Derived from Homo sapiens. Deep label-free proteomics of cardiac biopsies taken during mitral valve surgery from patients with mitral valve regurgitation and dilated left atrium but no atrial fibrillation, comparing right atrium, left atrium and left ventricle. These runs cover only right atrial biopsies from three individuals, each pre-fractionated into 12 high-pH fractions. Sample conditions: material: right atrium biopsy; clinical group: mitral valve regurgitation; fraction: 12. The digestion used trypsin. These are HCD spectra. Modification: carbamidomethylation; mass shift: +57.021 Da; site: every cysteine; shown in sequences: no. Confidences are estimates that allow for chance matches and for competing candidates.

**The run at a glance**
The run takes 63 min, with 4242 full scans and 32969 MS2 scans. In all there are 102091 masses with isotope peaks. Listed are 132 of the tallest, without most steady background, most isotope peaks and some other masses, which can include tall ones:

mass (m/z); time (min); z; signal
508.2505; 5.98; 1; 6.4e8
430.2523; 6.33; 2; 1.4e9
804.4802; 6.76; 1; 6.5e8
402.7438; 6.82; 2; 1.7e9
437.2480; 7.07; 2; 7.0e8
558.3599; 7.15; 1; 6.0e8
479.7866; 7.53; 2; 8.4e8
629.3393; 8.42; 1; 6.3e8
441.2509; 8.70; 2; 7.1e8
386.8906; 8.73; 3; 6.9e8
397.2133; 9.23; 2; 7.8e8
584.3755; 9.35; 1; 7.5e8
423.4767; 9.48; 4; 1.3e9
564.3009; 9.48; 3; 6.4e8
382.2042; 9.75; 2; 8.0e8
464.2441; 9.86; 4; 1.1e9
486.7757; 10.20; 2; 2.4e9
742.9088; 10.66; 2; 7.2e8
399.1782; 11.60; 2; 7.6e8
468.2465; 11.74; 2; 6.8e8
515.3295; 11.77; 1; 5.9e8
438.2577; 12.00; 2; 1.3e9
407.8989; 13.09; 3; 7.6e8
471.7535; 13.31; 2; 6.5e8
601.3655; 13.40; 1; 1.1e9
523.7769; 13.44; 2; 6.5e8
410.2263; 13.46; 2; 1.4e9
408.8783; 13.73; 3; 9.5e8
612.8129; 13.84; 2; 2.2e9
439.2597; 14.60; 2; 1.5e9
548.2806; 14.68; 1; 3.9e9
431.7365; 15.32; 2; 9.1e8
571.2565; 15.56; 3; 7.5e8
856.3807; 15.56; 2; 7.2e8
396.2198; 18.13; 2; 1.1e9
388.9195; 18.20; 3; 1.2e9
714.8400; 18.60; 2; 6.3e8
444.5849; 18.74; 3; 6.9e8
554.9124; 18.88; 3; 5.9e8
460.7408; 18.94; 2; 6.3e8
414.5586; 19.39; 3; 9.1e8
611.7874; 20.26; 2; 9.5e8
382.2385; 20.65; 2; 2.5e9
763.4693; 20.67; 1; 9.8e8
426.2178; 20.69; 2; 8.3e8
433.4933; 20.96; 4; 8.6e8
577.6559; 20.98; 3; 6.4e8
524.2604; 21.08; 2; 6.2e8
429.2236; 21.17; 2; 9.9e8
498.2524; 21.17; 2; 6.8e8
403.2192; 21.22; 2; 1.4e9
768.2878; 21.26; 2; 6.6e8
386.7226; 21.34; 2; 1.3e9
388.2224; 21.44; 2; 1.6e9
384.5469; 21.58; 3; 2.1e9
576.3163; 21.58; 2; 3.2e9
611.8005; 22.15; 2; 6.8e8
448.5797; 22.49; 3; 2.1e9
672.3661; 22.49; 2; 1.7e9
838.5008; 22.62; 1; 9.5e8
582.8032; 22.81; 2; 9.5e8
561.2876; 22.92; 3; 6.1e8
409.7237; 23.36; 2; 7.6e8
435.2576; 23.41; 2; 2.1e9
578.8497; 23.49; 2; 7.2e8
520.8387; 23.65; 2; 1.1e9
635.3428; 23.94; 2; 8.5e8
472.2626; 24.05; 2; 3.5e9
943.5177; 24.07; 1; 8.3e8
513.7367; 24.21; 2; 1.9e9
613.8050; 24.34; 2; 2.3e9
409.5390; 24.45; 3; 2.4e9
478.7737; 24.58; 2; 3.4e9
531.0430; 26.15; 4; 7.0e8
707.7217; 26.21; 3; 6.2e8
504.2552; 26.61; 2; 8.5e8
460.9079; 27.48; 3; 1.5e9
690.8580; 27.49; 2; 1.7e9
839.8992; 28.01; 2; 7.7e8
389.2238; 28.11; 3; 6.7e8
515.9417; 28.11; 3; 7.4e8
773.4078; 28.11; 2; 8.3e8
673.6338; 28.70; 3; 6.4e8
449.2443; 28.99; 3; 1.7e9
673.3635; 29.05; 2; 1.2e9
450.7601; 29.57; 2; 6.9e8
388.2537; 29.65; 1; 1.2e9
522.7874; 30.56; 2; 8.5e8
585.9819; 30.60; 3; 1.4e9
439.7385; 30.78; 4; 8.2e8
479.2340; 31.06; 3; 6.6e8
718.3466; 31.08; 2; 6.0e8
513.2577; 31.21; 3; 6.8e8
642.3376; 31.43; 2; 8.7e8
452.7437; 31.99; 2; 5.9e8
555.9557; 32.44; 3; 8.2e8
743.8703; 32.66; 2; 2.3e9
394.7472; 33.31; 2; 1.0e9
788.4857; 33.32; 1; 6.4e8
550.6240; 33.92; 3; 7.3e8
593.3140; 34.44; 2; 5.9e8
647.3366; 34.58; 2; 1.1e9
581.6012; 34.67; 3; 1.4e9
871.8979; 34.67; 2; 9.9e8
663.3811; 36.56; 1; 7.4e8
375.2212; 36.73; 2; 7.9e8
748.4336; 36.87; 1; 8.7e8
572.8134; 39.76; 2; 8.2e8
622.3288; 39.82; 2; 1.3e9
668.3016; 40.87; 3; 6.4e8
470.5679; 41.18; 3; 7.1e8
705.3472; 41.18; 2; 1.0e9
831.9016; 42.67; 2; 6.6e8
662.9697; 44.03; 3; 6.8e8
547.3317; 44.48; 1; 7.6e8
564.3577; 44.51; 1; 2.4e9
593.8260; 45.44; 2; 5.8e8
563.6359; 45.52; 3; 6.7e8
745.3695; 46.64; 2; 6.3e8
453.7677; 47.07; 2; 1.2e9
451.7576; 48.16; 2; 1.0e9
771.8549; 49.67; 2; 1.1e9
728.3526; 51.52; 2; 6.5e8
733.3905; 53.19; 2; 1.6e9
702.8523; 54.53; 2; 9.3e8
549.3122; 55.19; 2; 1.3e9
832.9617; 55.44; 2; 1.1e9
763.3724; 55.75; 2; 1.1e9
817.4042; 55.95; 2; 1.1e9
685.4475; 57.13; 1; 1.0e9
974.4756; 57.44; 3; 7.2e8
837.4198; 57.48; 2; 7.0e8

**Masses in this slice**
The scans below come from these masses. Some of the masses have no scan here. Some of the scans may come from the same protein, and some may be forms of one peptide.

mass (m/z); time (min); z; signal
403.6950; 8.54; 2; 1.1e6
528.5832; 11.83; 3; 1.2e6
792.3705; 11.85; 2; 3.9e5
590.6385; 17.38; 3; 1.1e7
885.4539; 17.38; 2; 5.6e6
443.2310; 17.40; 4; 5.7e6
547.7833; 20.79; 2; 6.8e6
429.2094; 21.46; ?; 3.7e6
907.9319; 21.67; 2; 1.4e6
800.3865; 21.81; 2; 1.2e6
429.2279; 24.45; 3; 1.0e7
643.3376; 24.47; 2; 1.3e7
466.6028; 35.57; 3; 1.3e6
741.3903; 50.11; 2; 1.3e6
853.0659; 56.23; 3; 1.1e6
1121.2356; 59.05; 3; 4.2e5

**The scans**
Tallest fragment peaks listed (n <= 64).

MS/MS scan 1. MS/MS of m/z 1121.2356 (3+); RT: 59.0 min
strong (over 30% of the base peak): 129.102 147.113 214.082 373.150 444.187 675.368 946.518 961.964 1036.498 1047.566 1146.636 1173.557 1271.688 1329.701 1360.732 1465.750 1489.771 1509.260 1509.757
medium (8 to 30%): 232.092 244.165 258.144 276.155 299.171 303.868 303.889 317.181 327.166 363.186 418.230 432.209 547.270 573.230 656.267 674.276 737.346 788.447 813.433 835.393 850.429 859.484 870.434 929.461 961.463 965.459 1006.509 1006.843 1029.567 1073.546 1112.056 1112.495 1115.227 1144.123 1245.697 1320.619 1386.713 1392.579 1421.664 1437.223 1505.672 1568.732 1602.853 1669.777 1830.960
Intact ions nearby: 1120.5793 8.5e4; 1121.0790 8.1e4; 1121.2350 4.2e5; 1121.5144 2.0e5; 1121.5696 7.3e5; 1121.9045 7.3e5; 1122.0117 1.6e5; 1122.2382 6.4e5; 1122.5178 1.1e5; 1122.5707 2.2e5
Potential peptides:
1. GSSLSGTDDGAQEVVKDILEDVVTSAIKEAAEK (confidence 99%)
Source protein: Brefeldin A-inhibited guanine nucleotide-exchange protein 2 (ARFGEF2, Q9Y6D5)
Peak labels: y(1)-H2O = 129.102, y(1) = 147.113, b(3)-H2O = 214.082, b(3) = 232.092, y(2)-H2O = 258.144, y(2) = 276.155, b(4)-H2O = 327.166, y(4) = 418.230, b(5) = 432.209, y(5) = 547.270, y(6) = 675.368, y(7) = 788.447, y(8) = 859.484, y(9) = 946.518, y(19)++ = 1029.567, y(10) = 1047.566, prec-H2O+++ = 1115.227, y(11) = 1146.636, y(12) = 1245.697, y(24)++ = 1271.688, y(13) = 1360.732, y(26)++ = 1386.713, y(27)++ = 1437.223, y(28)++ = 1465.750, y(14) = 1489.771, y(29)++ = 1509.260, y(29)++ isotope = 1509.757, y(15) = 1602.853, y(17) = 1830.960

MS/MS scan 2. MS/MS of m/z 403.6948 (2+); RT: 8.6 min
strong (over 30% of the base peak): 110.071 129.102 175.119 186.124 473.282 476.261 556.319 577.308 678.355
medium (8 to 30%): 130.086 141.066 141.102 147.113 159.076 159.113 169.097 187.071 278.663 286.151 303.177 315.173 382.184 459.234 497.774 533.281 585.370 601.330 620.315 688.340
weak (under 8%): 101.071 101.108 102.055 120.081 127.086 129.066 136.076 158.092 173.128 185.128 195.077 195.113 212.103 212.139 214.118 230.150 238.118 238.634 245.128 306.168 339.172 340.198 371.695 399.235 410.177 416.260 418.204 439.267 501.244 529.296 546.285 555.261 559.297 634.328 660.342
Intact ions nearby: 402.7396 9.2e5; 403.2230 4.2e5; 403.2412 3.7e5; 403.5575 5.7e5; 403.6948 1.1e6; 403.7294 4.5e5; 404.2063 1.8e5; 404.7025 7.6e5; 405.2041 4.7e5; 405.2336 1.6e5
Potential peptides:
1. GEM[+15.9949]GLQR (confidence 99%)
Source protein: Peptide-N(4)-(N-acetyl-beta-glucosaminyl)asparagine amidase (NGLY1, Q96IV0)
Peak labels: Q immonium = 101.071, E immonium = 102.055, y(1)-NH3 = 158.092, a(2) = 159.076, y(1) = 175.119, b(2) = 187.071, y(2)-NH3 = 286.151, y(2) = 303.177, prec-CH4SO++ = 371.695, y(3)-NH3 = 399.235, y(3) = 416.260, y(4) = 473.282, y(5)-CH4SO = 556.319, y(5) = 620.315

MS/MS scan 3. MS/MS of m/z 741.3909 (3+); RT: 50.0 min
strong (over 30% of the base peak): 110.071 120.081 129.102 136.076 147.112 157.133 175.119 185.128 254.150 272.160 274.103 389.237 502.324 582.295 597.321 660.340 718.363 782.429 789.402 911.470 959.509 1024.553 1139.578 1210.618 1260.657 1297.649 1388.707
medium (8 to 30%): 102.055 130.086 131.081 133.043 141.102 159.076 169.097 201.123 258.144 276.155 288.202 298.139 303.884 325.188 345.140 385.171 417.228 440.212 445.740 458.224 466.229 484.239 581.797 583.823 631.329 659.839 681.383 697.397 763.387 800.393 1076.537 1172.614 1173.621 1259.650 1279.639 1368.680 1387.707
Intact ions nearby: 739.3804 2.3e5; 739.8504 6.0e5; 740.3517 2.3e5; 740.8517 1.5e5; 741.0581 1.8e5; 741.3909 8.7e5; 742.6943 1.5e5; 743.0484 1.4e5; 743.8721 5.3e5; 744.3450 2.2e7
Potential peptides: unknown

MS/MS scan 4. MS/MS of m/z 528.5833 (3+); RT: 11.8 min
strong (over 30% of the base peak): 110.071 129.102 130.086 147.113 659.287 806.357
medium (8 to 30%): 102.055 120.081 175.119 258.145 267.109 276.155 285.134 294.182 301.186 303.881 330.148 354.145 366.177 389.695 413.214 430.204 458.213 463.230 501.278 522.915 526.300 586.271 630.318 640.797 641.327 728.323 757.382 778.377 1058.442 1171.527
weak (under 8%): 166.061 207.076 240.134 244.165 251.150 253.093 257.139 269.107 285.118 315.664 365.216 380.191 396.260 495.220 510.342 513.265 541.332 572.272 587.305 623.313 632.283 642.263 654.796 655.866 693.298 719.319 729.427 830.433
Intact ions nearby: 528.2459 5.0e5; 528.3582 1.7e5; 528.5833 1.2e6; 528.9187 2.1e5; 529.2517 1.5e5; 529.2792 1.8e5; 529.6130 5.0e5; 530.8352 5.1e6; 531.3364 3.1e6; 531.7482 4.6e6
Potential peptides:
1. HRYSDFHDLHEK (confidence 99%)
Source protein: Nischarin (NISCH, Q9Y2I1)
Peak labels: E immonium = 102.055, H immonium = 110.071, F immonium = 120.081, y(1)-H2O = 129.102, y(1)-NH3 = 130.086, y(1) = 147.113, internal LH = 251.150, internal HD = 253.093, internal FH-CO = 257.139, y(2)-H2O = 258.145, internal HE = 267.109, y(2) = 276.155, internal FH = 285.134, b(5)++ = 330.148, internal HDL = 366.177, internal LHE = 380.191, y(6)++ = 389.695, y(3) = 413.214, y(7)++ = 463.230, internal DLHE = 495.220, y(4) = 526.300, b(9)++ = 586.271, y(5)-H2O = 623.313, y(5) = 641.327, b(5)-NH3 = 642.263, b(10)++ = 654.796, b(5) = 659.287, b(11)++ = 719.319, y(6) = 778.377, b(6) = 806.357, b(8) = 1058.442, b(9) = 1171.527

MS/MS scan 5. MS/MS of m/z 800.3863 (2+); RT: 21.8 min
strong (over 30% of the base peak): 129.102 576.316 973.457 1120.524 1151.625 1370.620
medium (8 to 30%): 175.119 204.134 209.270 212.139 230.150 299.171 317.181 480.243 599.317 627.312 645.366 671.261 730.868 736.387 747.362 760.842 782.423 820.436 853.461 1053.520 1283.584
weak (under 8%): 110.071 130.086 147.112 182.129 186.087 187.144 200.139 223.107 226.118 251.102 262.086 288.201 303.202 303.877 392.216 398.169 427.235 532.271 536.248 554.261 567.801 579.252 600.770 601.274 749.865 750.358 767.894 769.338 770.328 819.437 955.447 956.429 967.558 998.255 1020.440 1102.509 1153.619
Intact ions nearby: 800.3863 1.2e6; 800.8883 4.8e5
Potential peptides:
1. TKSYFPESQNDVGK (confidence 99%)
Source protein: Ankyrin-3 (ANK3, Q12955)
Peak labels: y(1)-H2O = 129.102, y(1)-NH3 = 130.086, y(1) = 147.112, y(2) = 204.134, b(2)-H2O = 212.139, internal SY-CO = 223.107, b(2) = 230.150, internal SY = 251.102, b(3)-H2O = 299.171, y(3) = 303.202, b(3) = 317.181, internal SYF = 398.169, b(4) = 480.243, y(5) = 532.271, a(5) = 599.317, b(5) = 627.312, internal PESQND = 671.261, y(7) = 747.362, y(13)++ = 749.865, y(9)-H2O = 955.447, y(9)-NH3 = 956.429, y(9) = 973.457, y(10)-H2O = 1102.509, y(10) = 1120.524, y(11) = 1283.584, y(12) = 1370.620

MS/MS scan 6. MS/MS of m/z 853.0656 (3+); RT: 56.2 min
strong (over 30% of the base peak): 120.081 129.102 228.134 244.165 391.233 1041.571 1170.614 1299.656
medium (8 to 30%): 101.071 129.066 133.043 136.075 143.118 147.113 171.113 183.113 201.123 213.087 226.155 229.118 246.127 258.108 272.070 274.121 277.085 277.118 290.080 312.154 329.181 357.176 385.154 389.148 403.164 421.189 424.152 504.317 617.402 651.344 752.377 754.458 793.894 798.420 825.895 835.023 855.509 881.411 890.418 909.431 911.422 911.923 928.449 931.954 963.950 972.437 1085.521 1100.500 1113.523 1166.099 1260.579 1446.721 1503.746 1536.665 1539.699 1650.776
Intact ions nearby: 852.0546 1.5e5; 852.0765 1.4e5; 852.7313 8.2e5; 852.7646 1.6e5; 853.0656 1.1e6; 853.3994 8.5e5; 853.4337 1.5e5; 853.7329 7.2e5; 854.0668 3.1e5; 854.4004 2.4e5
Potential peptides:
1. GAVECLFEM[+15.9949]GFEEGETHLIFPK selected as M+1 (confidence 99%)
Source protein: Peptide-N(4)-(N-acetyl-beta-glucosaminyl)asparagine amidase (NGLY1, Q96IV0)
Peak labels: a(2) = 101.071, F immonium = 120.081, b(2) = 129.066, y(1)-H2O = 129.102, C(cam) immonium = 133.043, internal AV-CO = 143.118, y(1) = 147.113, internal AV = 171.113, internal VE-CO = 201.123, y(2)-H2O = 226.155, b(3) = 228.134, internal VE = 229.118, y(2) = 244.165, internal CL-CO = 246.127, internal EC-H2O = 272.070, internal CL = 274.121, internal EM[+15.9949] = 277.085, internal FE = 277.118, internal EC = 290.080, a(4) = 329.181, b(4) = 357.176, internal ECL-H2O = 385.154, internal VEC = 389.148, y(3) = 391.233, internal ECL = 403.164, internal CLF = 421.189, internal FEM[+15.9949] = 424.152, y(4) = 504.317, y(5) = 617.402, y(13)++ = 752.377, y(6) = 754.458, y(14)-CH4SO++ = 793.894, y(14)++ = 825.895, y(7) = 855.509, y(15)-H2O++ = 881.411, y(15)++ = 890.418, y(16)-CH4SO++ = 931.954, y(16)++ = 963.950, y(9) = 1041.571, y(18)++ = 1100.500, y(10) = 1170.614, y(11) = 1299.656, y(12) = 1446.721, y(13) = 1503.746, y(14) = 1650.776

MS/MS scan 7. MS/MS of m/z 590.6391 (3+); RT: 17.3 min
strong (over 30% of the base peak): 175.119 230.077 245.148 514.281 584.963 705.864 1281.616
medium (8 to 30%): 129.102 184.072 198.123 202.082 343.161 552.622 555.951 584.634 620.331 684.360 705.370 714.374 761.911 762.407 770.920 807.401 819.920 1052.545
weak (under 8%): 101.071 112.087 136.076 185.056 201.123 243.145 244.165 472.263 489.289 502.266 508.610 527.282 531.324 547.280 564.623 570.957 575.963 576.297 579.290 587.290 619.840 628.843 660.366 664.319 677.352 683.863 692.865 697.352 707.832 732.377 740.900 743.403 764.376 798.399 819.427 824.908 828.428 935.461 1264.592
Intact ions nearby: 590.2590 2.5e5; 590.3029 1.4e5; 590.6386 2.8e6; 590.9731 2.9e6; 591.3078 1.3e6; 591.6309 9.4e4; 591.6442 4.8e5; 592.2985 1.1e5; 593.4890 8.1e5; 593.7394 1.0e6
Potential peptides:
1. NDLGNPRGTLQDGTRR (confidence 99%)
Source protein: All-trans-retinol dehydrogenase [NAD(+)] ADH1B (ADH1B, P00325) (or a close relative)
Peak labels: Q immonium = 101.071, R-NH3 immonium = 112.087, y(1) = 175.119, a(2) = 202.082, b(2) = 230.077, y(4)++ = 245.148, b(3) = 343.161, y(4)-NH3 = 472.263, y(4) = 489.289, y(9)++ = 502.266, y(14)+++ = 514.281, y(15)+++ = 552.622, prec-H2O+++ = 584.634, prec-NH3+++ = 584.963, y(5)-NH3 = 587.290, y(11)-H2O++ = 619.840, y(11)-NH3++ = 620.331, y(11)++ = 628.843, y(12)-NH3++ = 677.352, y(13)-H2O++ = 705.370, y(13)-NH3++ = 705.864, y(13)++ = 714.374, y(6) = 732.377, y(14)-H2O++ = 761.911, y(14)-NH3++ = 762.407, y(14)++ = 770.920, b(15)++ = 798.399, y(15)-H2O++ = 819.427, y(15)-NH3++ = 819.920, y(15)++ = 828.428, b(12)-NH3 = 1264.592, b(12) = 1281.616

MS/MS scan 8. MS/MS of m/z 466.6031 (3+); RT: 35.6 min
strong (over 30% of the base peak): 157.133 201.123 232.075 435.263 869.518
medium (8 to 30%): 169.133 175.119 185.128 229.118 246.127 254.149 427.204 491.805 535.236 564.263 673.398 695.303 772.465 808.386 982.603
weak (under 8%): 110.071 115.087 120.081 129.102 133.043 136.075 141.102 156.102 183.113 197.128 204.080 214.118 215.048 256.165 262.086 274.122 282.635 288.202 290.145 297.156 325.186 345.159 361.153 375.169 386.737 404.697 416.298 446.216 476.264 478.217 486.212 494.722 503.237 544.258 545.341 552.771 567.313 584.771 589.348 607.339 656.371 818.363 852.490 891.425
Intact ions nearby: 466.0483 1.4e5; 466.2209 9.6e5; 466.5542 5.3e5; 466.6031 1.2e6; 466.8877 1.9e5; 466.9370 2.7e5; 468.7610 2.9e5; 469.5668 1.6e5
Potential peptides:
1. ALACIPVQELKR (confidence 99%)
Source protein: Peptide-N(4)-(N-acetyl-beta-glucosaminyl)asparagine amidase (NGLY1, Q96IV0)
Peak labels: C(cam) immonium = 133.043, a(2) = 157.133, internal PV-CO = 169.133, y(1) = 175.119, b(2) = 185.128, internal PV = 197.128, internal AC-CO = 204.080, internal AC = 232.075, internal CI-CO = 246.127, b(3) = 256.165, internal CI = 274.122, internal PVQ = 325.186, internal LAC = 345.159, y(6)++ = 386.737, y(3) = 416.298, y(7)++ = 435.263, y(8)++ = 491.805, y(4) = 545.341, internal PVQEL = 567.313, y(10)++ = 607.339, y(5)-NH3 = 656.371, y(5) = 673.398, y(6) = 772.465, y(7)-NH3 = 852.490, y(7) = 869.518, y(8) = 982.603
Likely also present: DIVNM[+15.9949]LMHHDR/3 at m/z 466.22, with b(2) = 229.118, y(2) = 290.145, y(3) = 427.204, y(4) = 564.263, y(5) = 695.303, y(6) = 808.386

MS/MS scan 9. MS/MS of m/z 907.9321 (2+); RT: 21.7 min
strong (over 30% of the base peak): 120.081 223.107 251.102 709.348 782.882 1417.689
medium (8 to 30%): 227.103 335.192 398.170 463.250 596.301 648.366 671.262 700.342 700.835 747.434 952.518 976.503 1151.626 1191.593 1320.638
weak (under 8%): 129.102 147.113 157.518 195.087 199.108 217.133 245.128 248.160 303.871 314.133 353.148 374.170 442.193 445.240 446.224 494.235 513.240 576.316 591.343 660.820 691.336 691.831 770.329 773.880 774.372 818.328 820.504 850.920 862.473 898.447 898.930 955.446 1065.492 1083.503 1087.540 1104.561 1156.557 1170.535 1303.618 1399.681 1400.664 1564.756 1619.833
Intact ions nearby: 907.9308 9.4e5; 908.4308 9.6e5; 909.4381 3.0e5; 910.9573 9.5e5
Potential peptides:
1. SYFPESQNDVGKQSTK (confidence 99%)
Source protein: Ankyrin-3 (ANK3, Q12955)
Peak labels: F immonium = 120.081, y(1)-H2O = 129.102, y(1) = 147.113, internal PE-CO = 199.108, internal FP-CO = 217.133, a(2) = 223.107, internal PE = 227.103, internal FP = 245.128, y(2) = 248.160, b(2) = 251.102, internal PES = 314.133, y(3) = 335.192, internal FPE = 374.170, b(3) = 398.170, internal PESQ = 442.193, y(4)-H2O = 445.240, y(4)-NH3 = 446.224, y(4) = 463.250, y(5) = 591.343, y(11)++ = 596.301, y(6) = 648.366, y(12)++ = 660.820, internal PESQND = 671.262, y(13)-H2O++ = 700.342, y(13)-NH3++ = 700.835, y(13)++ = 709.348, y(7) = 747.434, y(14)-H2O++ = 773.880, y(14)-NH3++ = 774.372, y(14)++ = 782.882, prec-H2O++ = 898.930, y(9) = 976.503, y(10)-NH3 = 1087.540, y(10) = 1104.561, y(11) = 1191.593, y(12)-NH3 = 1303.618, y(12) = 1320.638, y(13)-H2O = 1399.681, y(13)-NH3 = 1400.664, y(13) = 1417.689, y(14) = 1564.756

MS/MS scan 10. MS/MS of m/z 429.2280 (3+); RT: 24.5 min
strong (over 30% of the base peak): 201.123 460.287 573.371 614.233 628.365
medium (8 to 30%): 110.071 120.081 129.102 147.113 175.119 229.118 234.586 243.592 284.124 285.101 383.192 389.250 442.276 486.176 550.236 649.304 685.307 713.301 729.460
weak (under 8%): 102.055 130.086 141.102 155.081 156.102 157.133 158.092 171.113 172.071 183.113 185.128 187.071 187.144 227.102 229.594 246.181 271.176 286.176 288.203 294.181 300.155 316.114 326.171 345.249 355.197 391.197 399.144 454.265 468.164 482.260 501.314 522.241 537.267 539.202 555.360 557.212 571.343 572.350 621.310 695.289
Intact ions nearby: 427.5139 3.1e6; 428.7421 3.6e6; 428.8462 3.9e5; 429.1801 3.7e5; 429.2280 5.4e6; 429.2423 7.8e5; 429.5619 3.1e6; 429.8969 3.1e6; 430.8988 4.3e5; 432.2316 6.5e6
Potential peptides:
1. HM[+15.9949]NSAGVLATLR (confidence 99%)
Source protein: 3'(2'),5'-bisphosphate nucleotidase 1 (BPNT1, O95861)
Peak labels: H immonium = 110.071, internal LA-CO = 157.133, y(1)-NH3 = 158.092, y(1) = 175.119, internal LA = 185.128, b(4)-H2O++ = 234.586, b(4)++ = 243.592, y(2)-NH3 = 271.176, b(2) = 285.101, internal LAT = 286.176, y(2) = 288.203, y(3) = 389.250, b(3) = 399.144, y(4)-H2O = 442.276, y(4) = 460.287, b(4)-H2O = 468.164, b(4) = 486.176, b(5)-H2O = 539.202, b(6)-CH4SO = 550.236, y(5)-H2O = 555.360, b(5) = 557.212, y(5) = 573.371, b(6) = 614.233, b(7)-CH4SO = 649.304, a(7) = 685.307, b(7)-H2O = 695.289, b(7) = 713.301, y(7) = 729.460
Likely also present: DIGPEVVK/2 at m/z 428.74, with y(1) = 147.113, b(2) = 229.118, y(2) = 246.181, y(3) = 345.249, b(4) = 383.192, y(5) = 571.343, y(6) = 628.365

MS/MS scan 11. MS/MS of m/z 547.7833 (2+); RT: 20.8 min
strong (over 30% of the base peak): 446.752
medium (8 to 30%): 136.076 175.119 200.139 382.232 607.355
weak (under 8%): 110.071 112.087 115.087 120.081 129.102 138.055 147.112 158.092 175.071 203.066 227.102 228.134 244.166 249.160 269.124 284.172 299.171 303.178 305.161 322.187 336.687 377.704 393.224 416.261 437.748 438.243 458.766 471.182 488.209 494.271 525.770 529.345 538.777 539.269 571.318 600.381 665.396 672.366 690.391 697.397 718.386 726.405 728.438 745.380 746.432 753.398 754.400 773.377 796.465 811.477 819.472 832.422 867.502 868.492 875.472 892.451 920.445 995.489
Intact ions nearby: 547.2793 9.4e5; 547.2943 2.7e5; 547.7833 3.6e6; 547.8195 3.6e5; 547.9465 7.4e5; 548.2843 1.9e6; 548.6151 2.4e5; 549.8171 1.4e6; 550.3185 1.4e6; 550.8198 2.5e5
Potential peptides:
1. SDERLTAFR (confidence 99%)
Source protein: NADH dehydrogenase [ubiquinone] 1 beta subcomplex subunit 1 (NDUFB1, O75438)
Peak labels: R-NH3 immonium = 112.087, F immonium = 120.081, y(1)-NH3 = 158.092, a(2) = 175.071, y(1) = 175.119, b(2) = 203.066, y(2)-NH3 = 305.161, y(2) = 322.187, y(6)++ = 382.232, y(3) = 393.224, y(7)-H2O++ = 437.748, y(7)-NH3++ = 438.243, y(7)++ = 446.752, b(4)-NH3 = 471.182, b(4) = 488.209, y(4) = 494.271, prec-H2O++ = 538.777, prec-NH3++ = 539.269, y(5) = 607.355, a(7) = 745.380, y(6)-NH3 = 746.432, b(7) = 773.377, y(7)-NH3 = 875.472, a(8) = 892.451, b(8) = 920.445

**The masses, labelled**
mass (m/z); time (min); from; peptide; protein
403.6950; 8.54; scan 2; GEM[+15.9949]GLQR; NGLY1
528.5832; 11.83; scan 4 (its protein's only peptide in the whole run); HRYSDFHDLHEK; NISCH (rests on one peptide)
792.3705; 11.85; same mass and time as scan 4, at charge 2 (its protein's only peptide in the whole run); HRYSDFHDLHEK; NISCH (rests on one peptide)
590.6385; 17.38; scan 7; NDLGNPRGTLQDGTRR; ADH1B (or a close relative)
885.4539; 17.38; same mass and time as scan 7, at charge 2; NDLGNPRGTLQDGTRR; ADH1B (or a close relative)
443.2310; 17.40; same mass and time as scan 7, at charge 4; NDLGNPRGTLQDGTRR; ADH1B (or a close relative)
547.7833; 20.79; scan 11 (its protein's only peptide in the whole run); SDERLTAFR; NDUFB1 (rests on one peptide)
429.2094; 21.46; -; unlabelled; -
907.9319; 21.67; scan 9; SYFPESQNDVGKQSTK; ANK3
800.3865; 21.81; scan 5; TKSYFPESQNDVGK; ANK3
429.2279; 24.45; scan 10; HM[+15.9949]NSAGVLATLR; BPNT1
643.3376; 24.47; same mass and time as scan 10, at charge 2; HM[+15.9949]NSAGVLATLR; BPNT1
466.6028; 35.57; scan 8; ALACIPVQELKR; NGLY1
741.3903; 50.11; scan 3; unlabelled; -
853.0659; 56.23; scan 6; GAVECLFEM[+15.9949]GFEEGETHLIFPK selected as M+1; NGLY1
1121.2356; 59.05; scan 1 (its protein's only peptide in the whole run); GSSLSGTDDGAQEVVKDILEDVVTSAIKEAAEK; ARFGEF2 (rests on one peptide)

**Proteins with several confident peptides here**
- Scans 2, 6 and 8: 3 peptides of Peptide-N(4)-(N-acetyl-beta-glucosaminyl)asparagine amidase (NGLY1, Q96IV0). These scans cover residues 70-91, 194-205 and 470-476 of its 654 residues.
- Scans 5 and 9: 2 peptides of Ankyrin-3 (ANK3, Q12955). These scans cover residues 4263-4280 of its 4377 residues.